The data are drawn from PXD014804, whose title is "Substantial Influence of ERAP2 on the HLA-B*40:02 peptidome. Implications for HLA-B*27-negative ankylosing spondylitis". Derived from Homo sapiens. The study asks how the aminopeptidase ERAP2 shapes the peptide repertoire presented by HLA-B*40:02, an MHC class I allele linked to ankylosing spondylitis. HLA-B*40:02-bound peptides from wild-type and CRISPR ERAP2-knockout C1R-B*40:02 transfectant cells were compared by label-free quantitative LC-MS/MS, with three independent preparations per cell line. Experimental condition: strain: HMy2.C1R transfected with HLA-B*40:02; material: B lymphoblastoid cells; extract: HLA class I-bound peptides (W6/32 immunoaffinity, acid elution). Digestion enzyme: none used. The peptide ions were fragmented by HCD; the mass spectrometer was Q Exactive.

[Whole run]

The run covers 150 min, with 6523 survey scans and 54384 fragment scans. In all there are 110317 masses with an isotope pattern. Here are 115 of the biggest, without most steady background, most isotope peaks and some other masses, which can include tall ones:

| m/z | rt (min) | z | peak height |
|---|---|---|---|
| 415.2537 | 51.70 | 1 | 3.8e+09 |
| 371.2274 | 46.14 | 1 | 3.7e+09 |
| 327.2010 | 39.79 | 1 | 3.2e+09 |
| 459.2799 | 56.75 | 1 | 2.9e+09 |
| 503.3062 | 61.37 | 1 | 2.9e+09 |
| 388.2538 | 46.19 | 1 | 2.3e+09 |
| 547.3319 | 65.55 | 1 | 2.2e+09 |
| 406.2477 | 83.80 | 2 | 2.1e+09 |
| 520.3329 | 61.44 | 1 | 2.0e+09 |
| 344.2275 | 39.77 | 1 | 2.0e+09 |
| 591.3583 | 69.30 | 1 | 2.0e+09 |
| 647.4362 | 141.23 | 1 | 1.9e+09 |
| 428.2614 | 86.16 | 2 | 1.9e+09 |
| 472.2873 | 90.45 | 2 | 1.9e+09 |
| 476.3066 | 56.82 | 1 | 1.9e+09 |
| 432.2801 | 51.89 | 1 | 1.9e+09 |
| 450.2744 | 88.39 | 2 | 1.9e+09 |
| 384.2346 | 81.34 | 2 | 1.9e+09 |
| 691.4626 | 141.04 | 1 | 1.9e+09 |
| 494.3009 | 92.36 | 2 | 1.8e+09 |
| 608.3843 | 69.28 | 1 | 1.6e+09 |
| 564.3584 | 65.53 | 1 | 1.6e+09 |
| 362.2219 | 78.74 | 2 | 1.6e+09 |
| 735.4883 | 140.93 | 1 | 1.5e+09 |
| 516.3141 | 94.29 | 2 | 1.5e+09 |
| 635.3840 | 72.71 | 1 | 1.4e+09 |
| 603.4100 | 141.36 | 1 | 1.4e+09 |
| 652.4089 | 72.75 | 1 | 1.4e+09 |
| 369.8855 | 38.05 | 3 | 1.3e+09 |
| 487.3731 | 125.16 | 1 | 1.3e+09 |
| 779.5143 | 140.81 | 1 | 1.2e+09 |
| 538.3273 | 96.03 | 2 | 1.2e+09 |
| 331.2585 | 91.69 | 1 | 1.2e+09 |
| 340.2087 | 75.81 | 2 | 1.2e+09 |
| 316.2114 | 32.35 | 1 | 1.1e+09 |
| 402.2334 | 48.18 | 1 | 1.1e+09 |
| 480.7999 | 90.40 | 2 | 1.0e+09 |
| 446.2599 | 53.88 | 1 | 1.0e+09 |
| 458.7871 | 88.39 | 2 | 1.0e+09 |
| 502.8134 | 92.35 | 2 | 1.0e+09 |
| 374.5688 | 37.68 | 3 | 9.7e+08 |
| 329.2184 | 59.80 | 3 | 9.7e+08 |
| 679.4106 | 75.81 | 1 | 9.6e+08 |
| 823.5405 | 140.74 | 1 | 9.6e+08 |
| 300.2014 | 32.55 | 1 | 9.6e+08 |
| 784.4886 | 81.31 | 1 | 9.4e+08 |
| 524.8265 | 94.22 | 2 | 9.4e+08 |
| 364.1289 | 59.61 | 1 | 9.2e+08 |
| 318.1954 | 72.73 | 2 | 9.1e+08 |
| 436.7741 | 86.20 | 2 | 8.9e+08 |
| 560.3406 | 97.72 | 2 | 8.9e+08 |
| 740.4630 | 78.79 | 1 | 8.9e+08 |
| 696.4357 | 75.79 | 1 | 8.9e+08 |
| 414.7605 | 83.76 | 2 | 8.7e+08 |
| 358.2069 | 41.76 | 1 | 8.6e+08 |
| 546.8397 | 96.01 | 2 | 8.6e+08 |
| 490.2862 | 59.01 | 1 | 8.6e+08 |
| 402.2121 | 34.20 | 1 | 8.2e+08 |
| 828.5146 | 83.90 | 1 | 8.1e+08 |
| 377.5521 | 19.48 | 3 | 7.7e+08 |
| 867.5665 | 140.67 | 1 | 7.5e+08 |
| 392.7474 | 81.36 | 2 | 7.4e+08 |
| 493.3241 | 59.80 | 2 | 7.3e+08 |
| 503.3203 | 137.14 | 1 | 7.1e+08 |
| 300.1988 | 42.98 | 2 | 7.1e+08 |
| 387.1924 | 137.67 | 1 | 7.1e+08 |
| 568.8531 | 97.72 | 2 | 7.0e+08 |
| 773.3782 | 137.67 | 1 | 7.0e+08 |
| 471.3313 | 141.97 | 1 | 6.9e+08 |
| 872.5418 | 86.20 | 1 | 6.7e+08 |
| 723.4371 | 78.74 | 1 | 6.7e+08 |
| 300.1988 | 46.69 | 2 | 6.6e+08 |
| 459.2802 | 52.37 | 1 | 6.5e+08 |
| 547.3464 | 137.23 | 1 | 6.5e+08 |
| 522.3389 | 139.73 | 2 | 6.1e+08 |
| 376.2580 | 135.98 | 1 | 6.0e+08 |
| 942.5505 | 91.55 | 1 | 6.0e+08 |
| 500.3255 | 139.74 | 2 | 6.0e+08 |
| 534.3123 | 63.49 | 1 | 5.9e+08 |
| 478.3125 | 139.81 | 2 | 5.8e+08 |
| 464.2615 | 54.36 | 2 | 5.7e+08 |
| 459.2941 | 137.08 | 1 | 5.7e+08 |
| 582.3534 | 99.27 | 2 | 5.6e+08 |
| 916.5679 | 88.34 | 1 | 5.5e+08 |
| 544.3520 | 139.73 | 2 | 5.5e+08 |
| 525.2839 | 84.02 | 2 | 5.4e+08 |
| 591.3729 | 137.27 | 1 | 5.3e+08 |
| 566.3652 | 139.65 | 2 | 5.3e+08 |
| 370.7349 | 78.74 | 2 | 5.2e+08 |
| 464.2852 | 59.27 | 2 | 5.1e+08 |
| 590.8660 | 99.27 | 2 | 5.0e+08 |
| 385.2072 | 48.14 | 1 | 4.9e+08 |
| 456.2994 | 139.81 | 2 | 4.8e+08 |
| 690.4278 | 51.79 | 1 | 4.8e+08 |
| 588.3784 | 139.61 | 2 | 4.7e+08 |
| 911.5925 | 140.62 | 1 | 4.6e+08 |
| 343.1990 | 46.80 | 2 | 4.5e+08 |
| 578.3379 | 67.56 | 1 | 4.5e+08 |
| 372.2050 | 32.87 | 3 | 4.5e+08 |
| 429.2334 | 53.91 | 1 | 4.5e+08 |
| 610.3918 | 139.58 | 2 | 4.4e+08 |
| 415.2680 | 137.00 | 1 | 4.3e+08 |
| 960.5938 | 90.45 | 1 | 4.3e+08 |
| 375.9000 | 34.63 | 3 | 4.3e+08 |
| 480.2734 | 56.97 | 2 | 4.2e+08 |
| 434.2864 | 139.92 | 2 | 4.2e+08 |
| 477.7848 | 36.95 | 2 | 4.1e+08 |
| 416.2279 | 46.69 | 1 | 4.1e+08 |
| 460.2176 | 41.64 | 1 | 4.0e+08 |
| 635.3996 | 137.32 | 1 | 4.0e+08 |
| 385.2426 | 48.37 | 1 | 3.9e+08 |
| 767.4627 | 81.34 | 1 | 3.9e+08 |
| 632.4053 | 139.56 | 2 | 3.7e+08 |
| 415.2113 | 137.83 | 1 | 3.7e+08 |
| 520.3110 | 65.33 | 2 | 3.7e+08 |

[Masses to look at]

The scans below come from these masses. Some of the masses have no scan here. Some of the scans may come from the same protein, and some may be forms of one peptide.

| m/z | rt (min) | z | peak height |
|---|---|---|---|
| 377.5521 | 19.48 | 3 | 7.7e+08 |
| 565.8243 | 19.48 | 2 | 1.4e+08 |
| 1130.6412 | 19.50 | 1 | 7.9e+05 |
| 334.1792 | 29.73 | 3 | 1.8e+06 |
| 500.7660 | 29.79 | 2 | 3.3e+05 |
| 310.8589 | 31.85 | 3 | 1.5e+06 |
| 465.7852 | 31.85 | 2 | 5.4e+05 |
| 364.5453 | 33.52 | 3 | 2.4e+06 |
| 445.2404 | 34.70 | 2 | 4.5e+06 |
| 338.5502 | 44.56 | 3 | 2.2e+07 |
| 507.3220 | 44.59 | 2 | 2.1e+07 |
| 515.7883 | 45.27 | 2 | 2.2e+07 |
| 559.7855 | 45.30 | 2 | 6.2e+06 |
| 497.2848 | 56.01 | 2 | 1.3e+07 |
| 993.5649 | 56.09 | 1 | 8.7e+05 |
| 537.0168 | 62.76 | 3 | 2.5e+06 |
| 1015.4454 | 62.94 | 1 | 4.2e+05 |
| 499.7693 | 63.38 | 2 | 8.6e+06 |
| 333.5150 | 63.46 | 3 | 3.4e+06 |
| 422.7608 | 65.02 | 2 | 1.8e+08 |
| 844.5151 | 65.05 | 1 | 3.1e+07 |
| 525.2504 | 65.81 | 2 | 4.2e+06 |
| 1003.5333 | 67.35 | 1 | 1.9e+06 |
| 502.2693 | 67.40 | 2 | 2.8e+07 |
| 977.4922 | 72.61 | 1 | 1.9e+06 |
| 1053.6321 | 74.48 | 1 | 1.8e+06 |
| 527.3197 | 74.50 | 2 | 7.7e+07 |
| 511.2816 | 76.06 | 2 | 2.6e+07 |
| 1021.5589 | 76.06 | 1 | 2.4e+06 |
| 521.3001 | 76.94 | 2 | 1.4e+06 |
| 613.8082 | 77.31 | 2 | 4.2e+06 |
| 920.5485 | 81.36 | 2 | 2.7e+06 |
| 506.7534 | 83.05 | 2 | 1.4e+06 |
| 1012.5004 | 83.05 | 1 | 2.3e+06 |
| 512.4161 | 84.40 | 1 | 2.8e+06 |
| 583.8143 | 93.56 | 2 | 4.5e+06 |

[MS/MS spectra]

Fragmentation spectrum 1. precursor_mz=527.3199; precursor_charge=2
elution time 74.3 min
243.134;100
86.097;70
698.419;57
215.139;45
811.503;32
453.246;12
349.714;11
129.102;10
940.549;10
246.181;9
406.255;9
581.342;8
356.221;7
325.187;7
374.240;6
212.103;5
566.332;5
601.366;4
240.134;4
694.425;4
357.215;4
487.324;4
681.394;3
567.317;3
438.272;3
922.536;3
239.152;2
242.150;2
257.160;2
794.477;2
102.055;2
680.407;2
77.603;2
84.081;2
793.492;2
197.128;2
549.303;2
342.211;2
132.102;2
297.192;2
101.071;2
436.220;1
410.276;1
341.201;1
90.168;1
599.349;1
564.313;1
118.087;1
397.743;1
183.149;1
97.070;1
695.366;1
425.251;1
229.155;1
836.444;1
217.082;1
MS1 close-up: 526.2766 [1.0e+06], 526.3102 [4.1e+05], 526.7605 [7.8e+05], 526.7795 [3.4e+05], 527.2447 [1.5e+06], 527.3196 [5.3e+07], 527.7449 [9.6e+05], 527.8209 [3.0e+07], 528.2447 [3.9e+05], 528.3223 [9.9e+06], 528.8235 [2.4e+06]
Peptide call: IELPNIQKV, probability 0.99
From: Ubiquitin carboxyl-terminal hydrolase 11 (USP11, P51784)
Peaks accounted for:
ion	m/z
immonium K-NH3	84.081
immonium L/I	86.097
immonium Q	101.071
immonium E	102.055
y1	118.087
internal PN	212.103
a2	215.139
y2-NH3	229.155
internal IQ	242.150
b2	243.134
y2	246.181
internal QK	257.160
internal LPN	325.187
y6-NH3++	341.201
y6++	349.714
b3	356.221
y3-NH3	357.215
y3	374.240
y7-NH3++	397.743
y7++	406.255
internal LPNI	438.272
internal PNIQ	453.246
y4	487.324
b5-H2O	549.303
b5	567.317
internal PNIQK	581.342
y5	601.366
y6-NH3	681.394
y6	698.419
y7-NH3	794.477
y7	811.503
y8-H2O	922.536
y8	940.549

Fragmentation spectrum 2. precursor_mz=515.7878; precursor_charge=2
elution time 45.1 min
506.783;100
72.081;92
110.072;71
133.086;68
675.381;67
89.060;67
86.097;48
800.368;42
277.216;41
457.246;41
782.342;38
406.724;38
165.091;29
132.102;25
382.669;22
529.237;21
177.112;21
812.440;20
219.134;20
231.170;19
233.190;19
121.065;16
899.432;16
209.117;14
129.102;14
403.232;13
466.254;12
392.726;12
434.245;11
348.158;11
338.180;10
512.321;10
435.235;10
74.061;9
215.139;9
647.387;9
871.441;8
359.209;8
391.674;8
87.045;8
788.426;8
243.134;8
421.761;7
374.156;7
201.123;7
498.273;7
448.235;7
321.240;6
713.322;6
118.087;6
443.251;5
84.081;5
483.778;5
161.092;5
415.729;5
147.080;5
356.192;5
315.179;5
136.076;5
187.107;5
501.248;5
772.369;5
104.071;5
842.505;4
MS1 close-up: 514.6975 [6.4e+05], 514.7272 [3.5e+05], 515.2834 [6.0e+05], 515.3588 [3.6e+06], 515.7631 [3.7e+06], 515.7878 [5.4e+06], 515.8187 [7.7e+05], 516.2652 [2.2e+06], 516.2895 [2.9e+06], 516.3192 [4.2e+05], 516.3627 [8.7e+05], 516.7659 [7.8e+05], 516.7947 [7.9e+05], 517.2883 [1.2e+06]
Peptide call: REILYHTV, probability 0.98
From: Natural cytotoxicity triggering receptor 2 (NCR2, O95944)
Peaks accounted for:
ion	m/z
immonium V	72.081
immonium T	74.061
immonium L/I	86.097
immonium H	110.072
y1	118.087
immonium Y	136.076
y2-H2O	201.123
internal EI-CO	215.139
y2	219.134
internal EI	243.134
y3-H2O	338.180
y3	356.192
b6++	406.724
b7++	457.246
y4-H2O	501.248
parent-H2O++	506.783
b4	512.321
a5	647.387
b5	675.381
b6	812.440

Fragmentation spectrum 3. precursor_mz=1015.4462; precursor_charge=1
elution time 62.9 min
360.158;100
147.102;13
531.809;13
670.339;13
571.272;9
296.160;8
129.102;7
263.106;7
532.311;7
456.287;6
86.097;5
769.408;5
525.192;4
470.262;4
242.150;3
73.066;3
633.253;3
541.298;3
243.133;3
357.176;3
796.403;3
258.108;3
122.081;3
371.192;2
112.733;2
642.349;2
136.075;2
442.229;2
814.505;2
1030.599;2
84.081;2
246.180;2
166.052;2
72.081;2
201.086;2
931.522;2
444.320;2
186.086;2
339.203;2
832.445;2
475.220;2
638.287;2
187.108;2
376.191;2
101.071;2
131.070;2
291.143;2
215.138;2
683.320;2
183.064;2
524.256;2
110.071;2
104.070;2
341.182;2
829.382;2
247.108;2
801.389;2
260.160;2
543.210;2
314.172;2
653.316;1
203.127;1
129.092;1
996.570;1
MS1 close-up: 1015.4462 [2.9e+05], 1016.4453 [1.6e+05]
Peptide call: YDYTIPPM[Oxidation], probability 0.95
From: Deoxyuridine 5'-triphosphate nucleotidohydrolase, mitochondrial (DUT, P33316)
Peaks accounted for:
ion	m/z
immonium L/I	86.097
immonium Y	136.075
y1	166.052
internal TI	215.138
y2	263.106
y3-CH4SO	296.160
y3	360.158
b4-H2O	525.192
b4	543.210
b5-H2O	638.287

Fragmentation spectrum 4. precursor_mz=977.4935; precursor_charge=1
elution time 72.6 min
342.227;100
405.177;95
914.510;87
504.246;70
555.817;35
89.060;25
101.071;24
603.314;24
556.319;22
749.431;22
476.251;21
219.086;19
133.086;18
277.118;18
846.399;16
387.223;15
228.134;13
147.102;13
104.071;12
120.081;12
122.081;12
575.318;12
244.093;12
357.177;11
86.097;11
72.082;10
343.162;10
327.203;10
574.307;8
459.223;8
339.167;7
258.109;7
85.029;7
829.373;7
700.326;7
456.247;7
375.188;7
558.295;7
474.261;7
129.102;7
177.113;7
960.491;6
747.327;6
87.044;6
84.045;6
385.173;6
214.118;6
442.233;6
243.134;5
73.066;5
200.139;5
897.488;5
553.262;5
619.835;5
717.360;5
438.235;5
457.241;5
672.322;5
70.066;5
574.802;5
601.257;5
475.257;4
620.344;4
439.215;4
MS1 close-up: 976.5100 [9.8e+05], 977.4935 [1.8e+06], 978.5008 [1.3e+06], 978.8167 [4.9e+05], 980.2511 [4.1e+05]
Peptide call: FEQVVNEL, probability 0.99
From: Bcl-2-like protein 1 (BCL2L1, Q07817)
Peaks accounted for:
ion	m/z
immonium V	72.082
immonium E-H2O	84.045
immonium L/I	86.097
immonium Q	101.071
immonium F	120.081
y2-H2O	243.134
b2	277.118
internal QVV	327.203
internal VNE	343.162
y3-H2O	357.177
y3	375.188
b3	405.177
internal VVNE	442.233
y4-H2O	456.247
y4	474.261
a4	476.251
b4	504.246
a5	575.318
b5	603.314
b6-NH3	700.326
b6	717.360
b7-NH3	829.373
b7	846.399

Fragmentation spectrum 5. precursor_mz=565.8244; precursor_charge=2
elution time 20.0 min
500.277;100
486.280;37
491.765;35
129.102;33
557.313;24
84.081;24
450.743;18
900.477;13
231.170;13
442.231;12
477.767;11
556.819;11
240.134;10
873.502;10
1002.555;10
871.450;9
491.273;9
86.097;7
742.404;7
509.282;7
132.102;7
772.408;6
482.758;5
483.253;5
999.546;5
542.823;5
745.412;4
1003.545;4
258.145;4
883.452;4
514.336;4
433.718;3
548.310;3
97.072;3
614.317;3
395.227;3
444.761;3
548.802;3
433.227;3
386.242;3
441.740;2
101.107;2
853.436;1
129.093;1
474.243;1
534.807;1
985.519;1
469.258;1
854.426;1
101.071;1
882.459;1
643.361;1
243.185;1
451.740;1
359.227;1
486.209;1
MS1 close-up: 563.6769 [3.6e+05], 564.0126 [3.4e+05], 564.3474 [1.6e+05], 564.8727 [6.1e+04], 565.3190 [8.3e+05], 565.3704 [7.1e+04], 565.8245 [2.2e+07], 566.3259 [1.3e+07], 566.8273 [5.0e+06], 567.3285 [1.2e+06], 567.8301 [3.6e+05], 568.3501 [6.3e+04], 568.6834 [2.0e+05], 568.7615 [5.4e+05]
Peptide call: KEKKEEQVI, probability 0.99
From: Small ribosomal subunit protein uS11 (RPS14, P62263)
Peaks accounted for:
ion	m/z
immonium K-NH3	84.081
immonium L/I	86.097
immonium Q	101.071
a1	101.107
y1	132.102
y2	231.170
b2-H2O	240.134
b2	258.145
y3	359.227
b3	386.242
b7-H2O++	441.740
b7-NH3++	442.231
b7++	450.743
b8-H2O++	491.273
b8-NH3++	491.765
b8++	500.277
b4	514.336
parent-H2O++	556.819
parent-NH3++	557.313
y6	745.412
b6	772.408
y7	873.502
b7-H2O	882.459
b7-NH3	883.452
b7	900.477
y8-NH3	985.519
b8	999.546
y8	1002.555

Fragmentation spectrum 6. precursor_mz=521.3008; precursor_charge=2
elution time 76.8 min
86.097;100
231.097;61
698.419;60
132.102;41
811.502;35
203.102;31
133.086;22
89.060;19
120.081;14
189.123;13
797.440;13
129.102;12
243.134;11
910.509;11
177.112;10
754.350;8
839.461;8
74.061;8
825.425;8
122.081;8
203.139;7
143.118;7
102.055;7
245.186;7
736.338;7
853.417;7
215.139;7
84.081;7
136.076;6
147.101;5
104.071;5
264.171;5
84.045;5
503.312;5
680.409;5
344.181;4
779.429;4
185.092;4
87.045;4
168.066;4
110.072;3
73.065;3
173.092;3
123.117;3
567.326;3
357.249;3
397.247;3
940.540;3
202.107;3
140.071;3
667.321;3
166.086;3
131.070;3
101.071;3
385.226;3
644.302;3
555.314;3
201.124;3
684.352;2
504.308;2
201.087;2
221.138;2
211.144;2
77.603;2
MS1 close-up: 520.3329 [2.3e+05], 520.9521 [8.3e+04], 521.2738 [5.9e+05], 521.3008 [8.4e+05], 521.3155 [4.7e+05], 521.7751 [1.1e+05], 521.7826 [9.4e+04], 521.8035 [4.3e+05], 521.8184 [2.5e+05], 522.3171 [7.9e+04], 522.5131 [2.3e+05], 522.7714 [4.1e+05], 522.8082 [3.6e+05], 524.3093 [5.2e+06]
Peptide call: TELPRLEAL, probability 0.99
From: Toll-like receptor 9 (TLR9, Q9NR96)
Peaks accounted for:
ion	m/z
a1	74.061
immonium E-H2O	84.045
immonium L/I	86.097
immonium E	102.055
y1	132.102
internal EA-CO	173.092
internal EA	201.087
a2	203.102
y2	203.139
internal LP	211.144
internal EL-CO	215.139
b2	231.097
internal EL	243.134
b3	344.181
y7-H2O++	397.247
internal PRLEA	567.326
y6-H2O	680.409
y6	698.419
y7	811.502
b7	839.461
y8	940.540

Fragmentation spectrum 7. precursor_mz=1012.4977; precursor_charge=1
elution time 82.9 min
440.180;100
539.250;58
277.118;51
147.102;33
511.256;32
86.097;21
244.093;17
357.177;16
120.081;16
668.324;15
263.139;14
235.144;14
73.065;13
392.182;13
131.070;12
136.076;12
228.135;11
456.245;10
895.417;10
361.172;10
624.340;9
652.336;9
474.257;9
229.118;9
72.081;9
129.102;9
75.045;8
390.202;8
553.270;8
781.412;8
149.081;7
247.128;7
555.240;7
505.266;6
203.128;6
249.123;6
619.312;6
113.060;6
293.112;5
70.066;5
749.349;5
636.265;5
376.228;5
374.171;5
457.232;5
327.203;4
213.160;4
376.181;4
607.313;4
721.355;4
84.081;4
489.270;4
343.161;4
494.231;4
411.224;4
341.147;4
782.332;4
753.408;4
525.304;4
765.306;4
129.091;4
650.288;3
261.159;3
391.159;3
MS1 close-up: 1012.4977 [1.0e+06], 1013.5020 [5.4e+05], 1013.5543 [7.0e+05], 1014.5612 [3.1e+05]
Peptide call: FEYVINEV, probability 0.99
From: DDB1- and CUL4-associated factor 15 (DCAF15, Q66K64)
Peaks accounted for:
ion	m/z
immonium V	72.081
immonium L/I	86.097
immonium F	120.081
immonium Y	136.076
internal VI	213.160
internal IN	228.135
y2-H2O	229.118
internal YV-CO	235.144
internal NE	244.093
y2	247.128
a2	249.123
internal YV	263.139
b2	277.118
internal EY	293.112
internal VIN	327.203
y3-H2O	343.161
internal INE	357.177
y3	361.172
internal EYV-H2O	374.171
internal EYV	392.182
b3	440.180
y4-H2O	456.245
y4-NH3	457.232
y4	474.257
internal EYVI	505.266
a4	511.256
b4	539.250
a5	624.340
b5	652.336
b6-NH3	749.349
b7	895.417

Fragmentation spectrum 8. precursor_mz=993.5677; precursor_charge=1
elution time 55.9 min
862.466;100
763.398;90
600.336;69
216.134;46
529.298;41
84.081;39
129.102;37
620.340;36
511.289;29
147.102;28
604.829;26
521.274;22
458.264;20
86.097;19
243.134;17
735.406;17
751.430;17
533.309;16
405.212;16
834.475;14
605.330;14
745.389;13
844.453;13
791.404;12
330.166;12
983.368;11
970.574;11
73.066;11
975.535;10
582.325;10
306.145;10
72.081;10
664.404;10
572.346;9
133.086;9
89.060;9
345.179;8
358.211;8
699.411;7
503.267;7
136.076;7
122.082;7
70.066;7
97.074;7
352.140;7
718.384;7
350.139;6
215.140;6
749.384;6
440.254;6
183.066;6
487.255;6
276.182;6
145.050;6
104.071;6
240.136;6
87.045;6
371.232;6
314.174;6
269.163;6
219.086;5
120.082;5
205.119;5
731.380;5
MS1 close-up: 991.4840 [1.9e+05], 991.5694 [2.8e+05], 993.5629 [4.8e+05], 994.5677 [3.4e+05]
Peptide call: IESKAAYVL, probability 0.90
From: Ubiquitin carboxyl-terminal hydrolase 11 (USP11, P51784)
Peaks accounted for:
ion	m/z
immonium V	72.081
immonium K-NH3	84.081
immonium L/I	86.097
immonium Y	136.076
a2	215.140
internal SK	216.134
b2	243.134
internal AAY	306.145
b3	330.166
internal ESK	345.179
internal SKAA	358.211
internal AAYV	405.212
b4-H2O	440.254
b4	458.264
b5-H2O	511.289
b5	529.298
b6-H2O	582.325
b6	600.336
y6	664.404
a7	735.406
b7-H2O	745.389
y7	751.430
b7	763.398
a8	834.475
b8-H2O	844.453
b8	862.466

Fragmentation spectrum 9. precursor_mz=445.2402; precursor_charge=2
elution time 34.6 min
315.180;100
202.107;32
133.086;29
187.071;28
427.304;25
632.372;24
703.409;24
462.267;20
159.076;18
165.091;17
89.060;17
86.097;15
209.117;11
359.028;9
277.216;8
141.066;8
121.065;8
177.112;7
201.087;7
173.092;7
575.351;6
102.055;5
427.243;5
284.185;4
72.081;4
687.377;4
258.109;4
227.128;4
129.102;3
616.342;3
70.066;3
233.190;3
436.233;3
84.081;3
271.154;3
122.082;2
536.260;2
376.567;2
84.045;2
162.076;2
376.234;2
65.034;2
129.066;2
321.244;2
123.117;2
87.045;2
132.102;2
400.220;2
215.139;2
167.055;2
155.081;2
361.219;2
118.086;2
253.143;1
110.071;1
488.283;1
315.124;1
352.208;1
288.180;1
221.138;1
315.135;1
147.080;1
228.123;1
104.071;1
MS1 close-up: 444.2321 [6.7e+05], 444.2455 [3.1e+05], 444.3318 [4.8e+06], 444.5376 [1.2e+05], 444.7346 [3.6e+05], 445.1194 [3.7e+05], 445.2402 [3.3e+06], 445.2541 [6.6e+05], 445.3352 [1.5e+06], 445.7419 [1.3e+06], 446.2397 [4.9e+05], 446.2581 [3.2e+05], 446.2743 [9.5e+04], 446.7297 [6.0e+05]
Peptide call: GEAGITRSV, probability 0.99
From: Zinc finger CCCH-type antiviral protein 1 (ZC3HAV1, Q7Z2W4)
Peaks accounted for:
ion	m/z
immonium V	72.081
immonium E-H2O	84.045
immonium L/I	86.097
immonium E	102.055
y1	118.086
a2	159.076
b2	187.071
b3	258.109
y5++	288.180
y7++	352.208
y3	361.219
parent-H2O++	436.233
y4	462.267
y5	575.351
y6	632.372
y7	703.409

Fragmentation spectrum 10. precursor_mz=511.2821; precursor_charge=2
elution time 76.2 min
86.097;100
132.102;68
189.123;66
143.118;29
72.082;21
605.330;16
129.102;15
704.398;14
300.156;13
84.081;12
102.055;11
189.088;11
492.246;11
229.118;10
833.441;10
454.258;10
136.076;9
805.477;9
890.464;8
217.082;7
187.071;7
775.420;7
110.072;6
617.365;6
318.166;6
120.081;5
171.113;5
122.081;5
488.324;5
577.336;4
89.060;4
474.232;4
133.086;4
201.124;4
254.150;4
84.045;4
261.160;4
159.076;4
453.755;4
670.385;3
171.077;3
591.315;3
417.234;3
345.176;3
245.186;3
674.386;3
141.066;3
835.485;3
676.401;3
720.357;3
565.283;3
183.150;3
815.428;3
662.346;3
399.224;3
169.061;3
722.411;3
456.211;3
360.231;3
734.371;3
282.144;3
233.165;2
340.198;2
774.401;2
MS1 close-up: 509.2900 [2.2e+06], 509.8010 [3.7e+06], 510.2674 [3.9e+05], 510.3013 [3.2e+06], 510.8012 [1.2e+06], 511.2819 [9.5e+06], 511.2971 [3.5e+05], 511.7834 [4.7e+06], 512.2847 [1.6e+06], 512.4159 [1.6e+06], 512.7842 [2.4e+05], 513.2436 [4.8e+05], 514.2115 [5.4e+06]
Peptide call: SEKFIVEGL, probability 0.99
From: STE20-related kinase adapter protein alpha (STRADA, Q7RTN6)
Peaks accounted for:
ion	m/z
immonium V	72.082
immonium E-H2O	84.045
immonium K-NH3	84.081
immonium L/I	86.097
immonium E	102.055
immonium F	120.081
y1	132.102
internal EG-CO	159.076
internal EG-H2O	169.061
y2-H2O	171.113
internal EG	187.071
a2	189.088
y2	189.123
internal VE-CO	201.124
b2	217.082
internal VE	229.118
internal FI-CO	233.165
internal FI	261.160
y3-H2O	300.156
y3	318.166
b3	345.176
internal FIV	360.231
y4-H2O	399.224
y4	417.234
b4-H2O	474.232
internal KFIV	488.324
b4	492.246
a5	577.336
b5	605.330
a6	676.401
b6	704.398
y7	805.477
b7-H2O	815.428
b7	833.441
b8	890.464

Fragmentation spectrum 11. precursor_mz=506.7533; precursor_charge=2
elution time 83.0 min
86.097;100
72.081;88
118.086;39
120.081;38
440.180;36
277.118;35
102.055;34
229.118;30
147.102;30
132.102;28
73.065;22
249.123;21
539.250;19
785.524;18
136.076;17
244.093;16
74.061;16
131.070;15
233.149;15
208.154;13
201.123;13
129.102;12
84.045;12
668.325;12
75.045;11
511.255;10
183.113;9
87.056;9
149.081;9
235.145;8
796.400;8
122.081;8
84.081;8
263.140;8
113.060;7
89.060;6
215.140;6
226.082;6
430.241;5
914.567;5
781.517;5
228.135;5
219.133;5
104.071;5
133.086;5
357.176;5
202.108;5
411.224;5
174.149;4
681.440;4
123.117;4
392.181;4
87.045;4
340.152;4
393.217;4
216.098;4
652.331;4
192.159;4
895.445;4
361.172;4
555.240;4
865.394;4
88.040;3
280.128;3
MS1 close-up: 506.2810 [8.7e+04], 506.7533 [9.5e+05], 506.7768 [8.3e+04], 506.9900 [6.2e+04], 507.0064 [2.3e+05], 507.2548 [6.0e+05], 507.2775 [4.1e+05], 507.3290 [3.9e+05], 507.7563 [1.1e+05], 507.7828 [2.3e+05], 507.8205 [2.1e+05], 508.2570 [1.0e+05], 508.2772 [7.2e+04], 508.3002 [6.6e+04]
Same neutral mass as scan 7, in a different charge state and at about the same time. Recurring here: scan 7's b2, b3, b4, b5 and y3.
Peptide call: FEYVINEV, probability 0.90
From: DDB1- and CUL4-associated factor 15 (DCAF15, Q66K64)
Peaks accounted for:
ion	m/z
immonium V	72.081
immonium E-H2O	84.045
immonium L/I	86.097
immonium N	87.056
immonium E	102.055
y1	118.086
immonium F	120.081
immonium Y	136.076
internal NE-CO	216.098
internal NE-H2O	226.082
internal IN	228.135
y2-H2O	229.118
internal YV-CO	235.145
internal NE	244.093
a2	249.123
internal YV	263.140
b2	277.118
internal INE	357.176
y3	361.172
internal EYV	392.181
b3	440.180
a4	511.255
b4	539.250
b5	652.331

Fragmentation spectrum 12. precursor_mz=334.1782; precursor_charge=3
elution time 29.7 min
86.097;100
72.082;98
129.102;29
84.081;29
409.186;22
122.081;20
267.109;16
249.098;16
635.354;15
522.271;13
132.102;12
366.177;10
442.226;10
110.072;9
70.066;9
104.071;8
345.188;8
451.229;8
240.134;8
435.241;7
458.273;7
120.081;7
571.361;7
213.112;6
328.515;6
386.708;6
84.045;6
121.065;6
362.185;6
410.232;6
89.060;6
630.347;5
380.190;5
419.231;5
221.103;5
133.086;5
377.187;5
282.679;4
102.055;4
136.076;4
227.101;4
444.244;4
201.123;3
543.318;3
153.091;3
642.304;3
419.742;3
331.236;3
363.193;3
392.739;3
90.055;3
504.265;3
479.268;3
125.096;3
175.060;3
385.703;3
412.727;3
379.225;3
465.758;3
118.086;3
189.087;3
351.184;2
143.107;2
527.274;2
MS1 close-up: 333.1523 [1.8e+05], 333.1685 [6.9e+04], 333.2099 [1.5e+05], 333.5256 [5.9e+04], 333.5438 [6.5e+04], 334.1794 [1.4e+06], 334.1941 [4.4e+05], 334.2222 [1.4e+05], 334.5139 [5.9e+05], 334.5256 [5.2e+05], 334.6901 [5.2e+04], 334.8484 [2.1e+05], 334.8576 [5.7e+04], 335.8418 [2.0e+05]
Peptide call: VEHLISRM[Oxidation], probability 0.90
From: F-box/WD repeat-containing protein 11 (FBXW11, Q9UKB1)
Peaks accounted for:
ion	m/z
immonium V	72.082
immonium E-H2O	84.045
immonium L/I	86.097
immonium E	102.055
immonium H	110.072
a2	201.123
b4++	240.134
internal EH-H2O	249.098
internal EH	267.109
y3-CH4SO	345.188
internal EHL-H2O	362.185
b3	366.177
internal EHL	380.190
y6++	386.708
y3	409.186
y7-CH4SO++	419.231
y7-H2O++	442.226
y7++	451.229
y4-CH4SO	458.273
y4-H2O	504.265
y4	522.271
y5	635.354

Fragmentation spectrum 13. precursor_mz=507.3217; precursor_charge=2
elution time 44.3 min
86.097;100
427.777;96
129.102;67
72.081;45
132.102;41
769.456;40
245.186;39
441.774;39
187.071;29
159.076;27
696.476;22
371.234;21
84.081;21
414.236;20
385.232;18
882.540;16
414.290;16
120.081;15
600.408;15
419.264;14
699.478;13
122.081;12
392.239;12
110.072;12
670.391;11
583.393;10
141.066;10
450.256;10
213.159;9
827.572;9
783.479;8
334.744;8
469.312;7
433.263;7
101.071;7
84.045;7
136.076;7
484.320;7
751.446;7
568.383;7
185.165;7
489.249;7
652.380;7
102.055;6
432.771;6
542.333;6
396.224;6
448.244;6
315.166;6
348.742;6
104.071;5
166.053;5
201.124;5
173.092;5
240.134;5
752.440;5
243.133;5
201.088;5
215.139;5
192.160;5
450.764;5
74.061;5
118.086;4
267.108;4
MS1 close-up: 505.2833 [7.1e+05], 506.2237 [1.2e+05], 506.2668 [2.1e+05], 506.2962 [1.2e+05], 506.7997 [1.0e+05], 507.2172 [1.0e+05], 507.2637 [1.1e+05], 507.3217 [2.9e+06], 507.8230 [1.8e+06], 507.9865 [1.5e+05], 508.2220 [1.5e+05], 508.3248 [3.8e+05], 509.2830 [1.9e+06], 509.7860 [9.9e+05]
Peptide call: GEKVKQVLL, probability 0.99
From: Flotillin-2 (FLOT2, Q14254)
Peaks accounted for:
ion	m/z
immonium V	72.081
immonium E-H2O	84.045
immonium K-NH3	84.081
immonium L/I	86.097
immonium Q	101.071
immonium E	102.055
y1	132.102
a2	159.076
internal VL-CO	185.165
b2	187.071
internal VL	213.159
y2	245.186
b3	315.166
b7++	385.232
b4-H2O	396.224
b4	414.236
y7++	414.290
b8-H2O++	432.771
b8-NH3++	433.263
b8++	441.774
internal KQVL	469.312
b5	542.333
y5	600.408
b6-H2O	652.380
b6	670.391
y6	699.478
b7-H2O	751.446
b7	769.456
y7	827.572
b8	882.540

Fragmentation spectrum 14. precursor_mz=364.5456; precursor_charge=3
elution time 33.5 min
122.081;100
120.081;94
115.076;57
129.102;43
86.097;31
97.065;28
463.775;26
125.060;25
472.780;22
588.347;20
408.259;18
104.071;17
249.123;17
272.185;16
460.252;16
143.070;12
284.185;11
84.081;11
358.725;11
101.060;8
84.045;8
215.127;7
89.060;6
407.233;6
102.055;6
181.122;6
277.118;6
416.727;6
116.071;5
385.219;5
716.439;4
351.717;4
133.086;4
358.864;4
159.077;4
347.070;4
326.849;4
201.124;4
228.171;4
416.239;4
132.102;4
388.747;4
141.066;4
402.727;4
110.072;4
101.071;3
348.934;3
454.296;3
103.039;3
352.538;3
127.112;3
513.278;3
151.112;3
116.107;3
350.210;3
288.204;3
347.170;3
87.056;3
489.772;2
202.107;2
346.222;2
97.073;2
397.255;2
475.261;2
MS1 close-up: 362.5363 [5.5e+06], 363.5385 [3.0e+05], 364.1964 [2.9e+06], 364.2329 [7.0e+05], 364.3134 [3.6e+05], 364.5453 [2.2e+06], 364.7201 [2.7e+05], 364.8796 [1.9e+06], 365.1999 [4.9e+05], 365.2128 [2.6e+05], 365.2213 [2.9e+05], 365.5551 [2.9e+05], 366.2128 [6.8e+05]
Peptide call: FEVKKGDRI, probability 0.99
From: Deoxyuridine 5'-triphosphate nucleotidohydrolase, mitochondrial (DUT, P33316)
Peaks accounted for:
ion	m/z
immonium E-H2O	84.045
immonium K-NH3	84.081
immonium L/I	86.097
immonium E	102.055
immonium F	120.081
y1	132.102
a2	249.123
b2	277.118
y2	288.204
y6-NH3++	350.210
y6++	358.725
y3-H2O	385.219
y7++	408.259
y4	460.252
y8-H2O++	463.775
y8++	472.780
y5	588.347
y6	716.439

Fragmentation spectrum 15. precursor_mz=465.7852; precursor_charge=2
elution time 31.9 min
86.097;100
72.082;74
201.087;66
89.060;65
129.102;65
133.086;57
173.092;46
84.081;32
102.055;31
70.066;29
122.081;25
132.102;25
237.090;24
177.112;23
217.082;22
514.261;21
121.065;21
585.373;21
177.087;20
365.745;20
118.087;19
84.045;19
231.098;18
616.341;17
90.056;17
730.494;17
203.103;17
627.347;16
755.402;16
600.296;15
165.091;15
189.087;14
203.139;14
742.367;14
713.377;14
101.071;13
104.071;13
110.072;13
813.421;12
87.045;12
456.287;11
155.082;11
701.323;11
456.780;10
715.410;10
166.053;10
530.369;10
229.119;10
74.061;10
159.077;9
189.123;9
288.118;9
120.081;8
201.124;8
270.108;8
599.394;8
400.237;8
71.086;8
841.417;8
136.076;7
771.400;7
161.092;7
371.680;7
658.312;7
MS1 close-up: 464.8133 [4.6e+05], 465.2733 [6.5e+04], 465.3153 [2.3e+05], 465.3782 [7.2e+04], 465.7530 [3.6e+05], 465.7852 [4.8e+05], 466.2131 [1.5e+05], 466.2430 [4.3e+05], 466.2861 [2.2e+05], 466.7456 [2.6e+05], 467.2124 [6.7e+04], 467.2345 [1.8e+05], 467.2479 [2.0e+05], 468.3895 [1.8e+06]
Peptide call: AESLKAKAL, probability 0.95
From: Proline and serine-rich protein 3 (PROSER3, Q2NL68)
Peaks accounted for:
ion	m/z
immonium E-H2O	84.045
immonium K-NH3	84.081
immonium L/I	86.097
immonium E	102.055
y1	132.102
a2	173.092
b2	201.087
y2	203.139
b3-H2O	270.108
b3	288.118
y7++	365.745
b8++	400.237
parent-H2O++	456.780
y5	530.369

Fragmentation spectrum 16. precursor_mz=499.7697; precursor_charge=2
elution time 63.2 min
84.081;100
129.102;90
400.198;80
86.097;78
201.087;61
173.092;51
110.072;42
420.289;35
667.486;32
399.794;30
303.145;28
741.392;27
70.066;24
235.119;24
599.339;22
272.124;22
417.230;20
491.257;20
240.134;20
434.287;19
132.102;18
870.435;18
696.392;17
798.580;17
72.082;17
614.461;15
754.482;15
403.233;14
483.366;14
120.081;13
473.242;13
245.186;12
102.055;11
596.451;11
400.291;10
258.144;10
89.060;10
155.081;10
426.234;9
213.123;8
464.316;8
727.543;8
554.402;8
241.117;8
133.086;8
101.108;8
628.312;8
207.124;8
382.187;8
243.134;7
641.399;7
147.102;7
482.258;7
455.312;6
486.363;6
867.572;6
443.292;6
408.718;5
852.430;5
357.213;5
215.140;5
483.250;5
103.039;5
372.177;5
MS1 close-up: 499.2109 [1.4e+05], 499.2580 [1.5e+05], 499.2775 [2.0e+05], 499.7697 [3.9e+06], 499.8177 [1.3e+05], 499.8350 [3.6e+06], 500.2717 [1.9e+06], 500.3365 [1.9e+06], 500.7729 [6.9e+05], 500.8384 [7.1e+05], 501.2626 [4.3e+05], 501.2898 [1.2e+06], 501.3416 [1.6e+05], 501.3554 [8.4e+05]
Peptide call: KELEVPHF, probability 0.99
From: Programmed cell death protein 4 (PDCD4, Q53EL6)
Peaks accounted for:
ion	m/z
immonium P	70.066
immonium V	72.082
immonium K-NH3	84.081
immonium L/I	86.097
a1	101.108
immonium E	102.055
immonium H	110.072
immonium F	120.081
b2-H2O	240.134
b2-NH3	241.117
b2	258.144
y2	303.145
internal ELE	372.177
y3-H2O	382.187
y3	400.198
b7-NH3++	408.718
b7++	417.230
b4-H2O	482.258
parent-NH3++	491.257
b5	599.339
y5	628.312
b6	696.392
y6	741.392
y7-H2O	852.430
y7	870.435
Probable co-eluting peptide: AEALKKLIL [z=2] - y1 132.102, b2 201.087, y2 245.186, b3 272.124, y4 486.363, y5 614.461, b6 641.399, y6 727.543, b7 754.482, y7 798.580

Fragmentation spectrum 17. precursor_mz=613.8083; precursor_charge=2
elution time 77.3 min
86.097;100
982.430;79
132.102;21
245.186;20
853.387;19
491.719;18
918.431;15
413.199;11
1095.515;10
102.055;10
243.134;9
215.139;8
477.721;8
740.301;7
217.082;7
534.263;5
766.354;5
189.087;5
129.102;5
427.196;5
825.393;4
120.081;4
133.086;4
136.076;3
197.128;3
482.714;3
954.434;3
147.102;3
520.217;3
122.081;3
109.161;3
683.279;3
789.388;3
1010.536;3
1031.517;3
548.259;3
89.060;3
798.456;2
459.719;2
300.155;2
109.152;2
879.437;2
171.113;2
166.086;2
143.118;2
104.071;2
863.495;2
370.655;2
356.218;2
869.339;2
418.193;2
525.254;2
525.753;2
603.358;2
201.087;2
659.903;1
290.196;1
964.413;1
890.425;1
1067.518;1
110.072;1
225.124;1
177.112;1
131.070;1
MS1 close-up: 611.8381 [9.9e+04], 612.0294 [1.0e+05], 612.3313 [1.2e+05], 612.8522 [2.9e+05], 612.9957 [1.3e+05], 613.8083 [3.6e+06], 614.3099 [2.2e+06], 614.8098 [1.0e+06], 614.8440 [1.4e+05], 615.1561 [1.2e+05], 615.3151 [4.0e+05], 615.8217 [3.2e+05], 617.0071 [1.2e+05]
Peptide call: SEM[Oxidation]RYGIEIL, probability 0.99
From: Protein OS-9 (OS9, Q13438)
Peaks accounted for:
ion	m/z
immonium L/I	86.097
immonium E	102.055
y1	132.102
immonium Y	136.076
internal GI-CO	143.118
internal GI	171.113
a2	189.087
internal IE-CO	215.139
b2	217.082
internal IE-H2O	225.124
internal IE	243.134
y2	245.186
internal GIE	300.155
y3-H2O	356.218
b6++	370.655
b7-H2O++	418.193
b7++	427.196
b8-H2O++	482.714
b8++	491.719
b4	520.217
b9++	548.259
b5	683.279
b6	740.301
b7-CH4SO	789.388
a7	825.393
b7	853.387
y7	863.495
b8-CH4SO	918.431
a8	954.434
b8-H2O	964.413
b8	982.430
y8	1010.536
b9-CH4SO	1031.517
a9	1067.518
b9	1095.515

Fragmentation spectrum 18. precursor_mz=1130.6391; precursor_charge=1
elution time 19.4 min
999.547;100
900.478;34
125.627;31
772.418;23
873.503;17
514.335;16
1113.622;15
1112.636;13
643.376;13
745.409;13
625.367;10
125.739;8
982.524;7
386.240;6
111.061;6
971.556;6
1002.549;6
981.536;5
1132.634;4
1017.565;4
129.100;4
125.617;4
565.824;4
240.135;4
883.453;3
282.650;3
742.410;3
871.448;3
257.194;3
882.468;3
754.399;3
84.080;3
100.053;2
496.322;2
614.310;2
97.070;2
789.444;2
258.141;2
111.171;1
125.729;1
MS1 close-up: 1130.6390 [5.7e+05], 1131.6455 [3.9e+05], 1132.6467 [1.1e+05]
The same neutral mass as scan 5, at another charge. The peaks in common include that scan's b3, b4, b6, b7, b8, y6, y7 and y8.
Peptide call: KEKKEEQVI, probability 0.99
From: Small ribosomal subunit protein uS11 (RPS14, P62263)
Peaks accounted for:
ion	m/z
immonium K-NH3	84.080
b2	258.141
b3	386.240
b4-H2O	496.322
b4	514.335
b5-H2O	625.367
b5	643.376
y6	745.409
b6	772.418
y7	873.503
b7-H2O	882.468
b7-NH3	883.453
b7	900.478
a8	971.556
b8-H2O	981.536
b8-NH3	982.524
b8	999.547
y8	1002.549
parent-H2O	1112.636
parent-NH3	1113.622

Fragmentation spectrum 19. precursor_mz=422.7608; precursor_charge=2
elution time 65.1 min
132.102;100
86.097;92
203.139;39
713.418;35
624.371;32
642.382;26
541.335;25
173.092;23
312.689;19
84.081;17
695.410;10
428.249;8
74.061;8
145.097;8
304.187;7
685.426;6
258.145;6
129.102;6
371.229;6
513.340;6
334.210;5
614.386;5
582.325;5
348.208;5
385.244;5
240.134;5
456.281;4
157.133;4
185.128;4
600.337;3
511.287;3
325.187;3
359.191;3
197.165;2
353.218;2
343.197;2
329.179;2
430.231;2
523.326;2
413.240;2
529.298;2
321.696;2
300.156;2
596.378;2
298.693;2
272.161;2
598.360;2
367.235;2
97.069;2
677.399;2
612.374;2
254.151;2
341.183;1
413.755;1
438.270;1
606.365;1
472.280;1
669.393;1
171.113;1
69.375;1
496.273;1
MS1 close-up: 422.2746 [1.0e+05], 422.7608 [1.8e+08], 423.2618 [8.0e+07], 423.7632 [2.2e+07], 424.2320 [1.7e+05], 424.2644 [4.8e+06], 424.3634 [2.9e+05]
Peptide call: KELGITAL, probability 0.99
From: Small ribosomal subunit protein uS11 (RPS14, P62263)
Peaks accounted for:
ion	m/z
immonium T	74.061
immonium K-NH3	84.081
immonium L/I	86.097
y1	132.102
internal TA-CO	145.097
internal LG	171.113
internal TA	173.092
y2-H2O	185.128
y2	203.139
b2-H2O	240.134
internal GIT-H2O	254.151
b2	258.145
internal GIT	272.161
internal ELG	300.156
y3	304.187
b6-H2O++	312.689
b6++	321.696
internal GITA	343.197
b7-H2O++	348.208
b3-H2O	353.218
b3	371.229
internal LGIT	385.244
internal ELGI	413.240
parent-H2O++	413.755
b4	428.249
y5-H2O	456.281
a5	513.340
b5-H2O	523.326
b5	541.335
a6	614.386
b6-H2O	624.371
b6	642.382
a7	685.426
b7-H2O	695.410
b7	713.418

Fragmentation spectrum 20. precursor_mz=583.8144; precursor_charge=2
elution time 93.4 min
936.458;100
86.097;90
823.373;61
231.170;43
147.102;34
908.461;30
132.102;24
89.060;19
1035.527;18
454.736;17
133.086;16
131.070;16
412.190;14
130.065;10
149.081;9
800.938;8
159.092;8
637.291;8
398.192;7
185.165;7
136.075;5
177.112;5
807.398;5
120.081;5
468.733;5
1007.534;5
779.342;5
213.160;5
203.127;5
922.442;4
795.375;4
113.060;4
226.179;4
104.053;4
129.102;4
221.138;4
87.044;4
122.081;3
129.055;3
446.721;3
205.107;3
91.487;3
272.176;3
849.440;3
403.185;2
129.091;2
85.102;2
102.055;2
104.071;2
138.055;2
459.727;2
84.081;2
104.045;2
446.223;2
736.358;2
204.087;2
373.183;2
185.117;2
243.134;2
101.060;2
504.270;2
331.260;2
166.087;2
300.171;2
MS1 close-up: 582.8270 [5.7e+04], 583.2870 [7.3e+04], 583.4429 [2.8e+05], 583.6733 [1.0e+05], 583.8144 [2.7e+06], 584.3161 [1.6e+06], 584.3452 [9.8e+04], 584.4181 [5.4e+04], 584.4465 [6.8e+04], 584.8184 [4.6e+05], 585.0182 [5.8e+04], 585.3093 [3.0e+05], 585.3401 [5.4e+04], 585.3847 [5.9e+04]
Peptide call: SERYTWIVL, probability 0.99
From: DDB1- and CUL4-associated factor 15 (DCAF15, Q66K64)
Peaks accounted for:
ion	m/z
immonium L/I	86.097
immonium E	102.055
y1	132.102
immonium Y	136.075
immonium W	159.092
y2-H2O	213.160
y2	231.170
internal WI-CO	272.176
internal WI	300.171
b3	373.183
b6-H2O++	403.185
b6++	412.190
b7-H2O++	459.727
b7++	468.733
b5	637.291
a6	795.375
b6	823.373
a7	908.461
b7	936.458
a8	1007.534
b8	1035.527

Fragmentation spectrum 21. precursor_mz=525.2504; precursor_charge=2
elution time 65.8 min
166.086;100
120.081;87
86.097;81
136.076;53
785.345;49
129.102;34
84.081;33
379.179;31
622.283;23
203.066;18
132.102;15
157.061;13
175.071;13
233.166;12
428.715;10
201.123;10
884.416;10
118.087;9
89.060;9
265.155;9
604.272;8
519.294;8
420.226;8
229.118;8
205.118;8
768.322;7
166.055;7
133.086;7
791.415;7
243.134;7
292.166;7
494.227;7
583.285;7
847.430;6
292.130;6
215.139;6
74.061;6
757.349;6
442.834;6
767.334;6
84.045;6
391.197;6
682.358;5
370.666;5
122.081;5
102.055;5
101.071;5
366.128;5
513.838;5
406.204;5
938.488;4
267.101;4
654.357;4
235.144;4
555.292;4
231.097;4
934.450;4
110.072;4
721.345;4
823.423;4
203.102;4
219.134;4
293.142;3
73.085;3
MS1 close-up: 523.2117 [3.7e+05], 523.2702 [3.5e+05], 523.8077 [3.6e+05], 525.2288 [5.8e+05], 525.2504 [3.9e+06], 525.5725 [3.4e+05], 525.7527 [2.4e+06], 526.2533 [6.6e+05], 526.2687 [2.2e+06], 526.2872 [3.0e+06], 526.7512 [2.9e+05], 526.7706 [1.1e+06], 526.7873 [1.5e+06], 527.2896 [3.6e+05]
Peptide call: SDYKQYVF, probability 0.99
From: Flotillin-2 (FLOT2, Q14254)
Peaks accounted for:
ion	m/z
immonium Q-NH3	84.045
immonium K-NH3	84.081
immonium Q	101.071
immonium F	120.081
immonium Y	136.076
y1	166.086
a2	175.071
b2	203.066
y2	265.155
internal QY	292.130
internal YK	292.166
b3	366.128
internal QYV	391.197
internal YKQ	420.226
b4	494.227
internal KQYV	519.294
internal YKQY	583.285
b5-H2O	604.272
b5	622.283
a6	757.349
b6-H2O	767.334
b6-NH3	768.322
b6	785.345
y6	847.430
b7	884.416

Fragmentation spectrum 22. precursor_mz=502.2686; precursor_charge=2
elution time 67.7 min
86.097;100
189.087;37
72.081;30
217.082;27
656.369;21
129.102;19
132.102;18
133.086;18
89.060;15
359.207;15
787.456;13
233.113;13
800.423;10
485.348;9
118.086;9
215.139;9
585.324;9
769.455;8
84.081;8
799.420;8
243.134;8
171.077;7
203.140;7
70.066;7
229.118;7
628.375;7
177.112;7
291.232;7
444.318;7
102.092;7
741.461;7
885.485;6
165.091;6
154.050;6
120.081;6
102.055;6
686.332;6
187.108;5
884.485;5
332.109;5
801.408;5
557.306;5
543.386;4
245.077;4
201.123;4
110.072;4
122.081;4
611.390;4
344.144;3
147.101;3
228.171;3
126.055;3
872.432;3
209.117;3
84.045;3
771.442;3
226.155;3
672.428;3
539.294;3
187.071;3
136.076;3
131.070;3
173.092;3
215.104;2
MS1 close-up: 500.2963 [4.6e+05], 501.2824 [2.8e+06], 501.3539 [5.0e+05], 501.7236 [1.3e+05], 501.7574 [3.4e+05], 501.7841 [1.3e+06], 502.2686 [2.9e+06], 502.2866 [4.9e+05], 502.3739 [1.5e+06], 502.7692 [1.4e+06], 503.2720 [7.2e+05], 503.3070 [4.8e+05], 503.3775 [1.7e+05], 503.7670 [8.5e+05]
Peptide call: SEDEVKLAL, probability 0.99
From: Heterogeneous nuclear ribonucleoprotein H (HNRNPH1, P31943)
Peaks accounted for:
ion	m/z
immonium V	72.081
immonium E-H2O	84.045
immonium K-NH3	84.081
immonium L/I	86.097
immonium E	102.055
y1	132.102
a2	189.087
internal EV-CO	201.123
y2	203.140
b2	217.082
internal VK	228.171
internal EV	229.118
internal ED	245.077
b3	332.109
internal DEV	344.144
y4	444.318
y5	543.386
y6	672.428
y7	787.456
b8	872.432

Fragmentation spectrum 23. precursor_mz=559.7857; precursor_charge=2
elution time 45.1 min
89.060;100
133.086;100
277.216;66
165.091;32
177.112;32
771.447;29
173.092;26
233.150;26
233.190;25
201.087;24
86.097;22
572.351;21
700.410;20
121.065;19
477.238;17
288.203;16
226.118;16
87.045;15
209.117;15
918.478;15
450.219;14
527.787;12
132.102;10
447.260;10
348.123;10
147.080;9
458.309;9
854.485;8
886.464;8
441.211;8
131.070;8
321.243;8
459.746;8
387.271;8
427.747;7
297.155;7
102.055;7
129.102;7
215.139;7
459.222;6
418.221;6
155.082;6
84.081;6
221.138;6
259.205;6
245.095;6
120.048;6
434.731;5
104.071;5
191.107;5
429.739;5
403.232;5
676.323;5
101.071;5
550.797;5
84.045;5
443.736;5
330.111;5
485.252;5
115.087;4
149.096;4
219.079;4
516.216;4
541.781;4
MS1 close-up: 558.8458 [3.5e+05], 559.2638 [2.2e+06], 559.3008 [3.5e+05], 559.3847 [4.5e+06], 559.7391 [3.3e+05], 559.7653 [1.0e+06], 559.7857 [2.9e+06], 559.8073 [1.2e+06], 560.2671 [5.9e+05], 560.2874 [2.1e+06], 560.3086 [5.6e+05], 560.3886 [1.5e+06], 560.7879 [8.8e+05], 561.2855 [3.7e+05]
Peptide call: AEM[Oxidation]AQNAVRL, probability 0.99
From: Catenin beta-1 (CTNNB1, P35222)
Peaks accounted for:
ion	m/z
immonium E-H2O	84.045
immonium L/I	86.097
immonium Q	101.071
immonium E	102.055
y1	132.102
a2	173.092
b2	201.087
y2	288.203
b3-H2O	330.111
b3	348.123
y3	387.271
y8-CH4SO++	427.747
y4	458.309
y8++	459.746
parent-CH4SO++	527.787
y5	572.351
y6	700.410
y7	771.447
y8-CH4SO	854.485
y8	918.478

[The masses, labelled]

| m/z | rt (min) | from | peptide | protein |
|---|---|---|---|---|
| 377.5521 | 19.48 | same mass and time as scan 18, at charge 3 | KEKKEEQVI | RPS14 |
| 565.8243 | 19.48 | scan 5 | KEKKEEQVI | RPS14 |
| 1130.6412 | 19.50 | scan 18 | KEKKEEQVI | RPS14 |
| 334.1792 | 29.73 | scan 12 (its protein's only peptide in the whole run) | VEHLISRM[Oxidation] | FBXW11 (rests on one peptide) |
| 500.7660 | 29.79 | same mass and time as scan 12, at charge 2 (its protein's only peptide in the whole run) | VEHLISRM[Oxidation] | FBXW11 (rests on one peptide) |
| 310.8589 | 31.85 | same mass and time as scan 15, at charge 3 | AESLKAKAL | PROSER3 |
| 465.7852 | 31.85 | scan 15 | AESLKAKAL | PROSER3 |
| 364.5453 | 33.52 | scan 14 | FEVKKGDRI | DUT |
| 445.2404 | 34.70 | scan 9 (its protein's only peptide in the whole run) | GEAGITRSV | ZC3HAV1 (rests on one peptide) |
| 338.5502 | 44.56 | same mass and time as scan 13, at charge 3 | GEKVKQVLL | FLOT2 |
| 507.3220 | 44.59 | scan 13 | GEKVKQVLL | FLOT2 |
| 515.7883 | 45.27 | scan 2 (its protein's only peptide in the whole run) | REILYHTV | NCR2 (rests on one peptide) |
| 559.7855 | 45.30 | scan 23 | AEM[Oxidation]AQNAVRL | CTNNB1 |
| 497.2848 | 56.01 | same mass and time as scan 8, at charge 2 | IESKAAYVL | USP11 |
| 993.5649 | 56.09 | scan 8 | IESKAAYVL | USP11 |
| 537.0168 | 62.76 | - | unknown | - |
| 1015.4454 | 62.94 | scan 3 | YDYTIPPM[Oxidation] | DUT |
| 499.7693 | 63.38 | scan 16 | KELEVPHF | PDCD4 |
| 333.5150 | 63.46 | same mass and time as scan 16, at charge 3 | KELEVPHF | PDCD4 |
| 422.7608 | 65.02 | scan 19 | KELGITAL | RPS14 |
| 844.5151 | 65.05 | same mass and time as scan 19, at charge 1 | KELGITAL | RPS14 |
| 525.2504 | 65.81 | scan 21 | SDYKQYVF | FLOT2 |
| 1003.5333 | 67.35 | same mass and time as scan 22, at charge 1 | SEDEVKLAL | HNRNPH1 |
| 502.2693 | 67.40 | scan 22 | SEDEVKLAL | HNRNPH1 |
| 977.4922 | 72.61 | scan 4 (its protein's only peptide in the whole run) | FEQVVNEL | BCL2L1 (rests on one peptide) |
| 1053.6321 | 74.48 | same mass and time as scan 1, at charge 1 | IELPNIQKV | USP11 |
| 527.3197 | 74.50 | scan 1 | IELPNIQKV | USP11 |
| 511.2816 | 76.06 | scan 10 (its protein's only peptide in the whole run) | SEKFIVEGL | STRADA (rests on one peptide) |
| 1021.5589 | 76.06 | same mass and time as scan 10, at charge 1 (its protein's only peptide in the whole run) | SEKFIVEGL | STRADA (rests on one peptide) |
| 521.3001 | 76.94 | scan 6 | TELPRLEAL | TLR9 |
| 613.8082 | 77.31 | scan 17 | SEM[Oxidation]RYGIEIL | OS9 |
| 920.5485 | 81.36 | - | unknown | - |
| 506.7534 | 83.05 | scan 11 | FEYVINEV | DCAF15 |
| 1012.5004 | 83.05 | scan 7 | FEYVINEV | DCAF15 |
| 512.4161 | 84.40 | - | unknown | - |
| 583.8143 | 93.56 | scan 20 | SERYTWIVL | DCAF15 |

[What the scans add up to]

- Scans 1 and 8: 2 peptides of Ubiquitin carboxyl-terminal hydrolase 11 (USP11, P51784). These scans cover residues 184-192 and 917-925 of its 963 residues.
- Scans 3 and 14: 2 peptides of Deoxyuridine 5'-triphosphate nucleotidohydrolase, mitochondrial (DUT, P33316). These scans cover residues 142-149 and 209-217 of its 252 residues.
- Scans 5, 18 and 19: 2 peptides of Small ribosomal subunit protein uS11 (RPS14, P62263). These scans cover residues 7-15 and 86-93 of its 151 residues.
- Scans 7, 11 and 20: 2 peptides of DDB1- and CUL4-associated factor 15 (DCAF15, Q66K64). These scans cover residues 450-457 and 592-600 of its 600 residues.
- Scans 13 and 21: 2 peptides of Flotillin-2 (FLOT2, Q14254). These scans cover residues 22-29 and 303-311 of its 428 residues.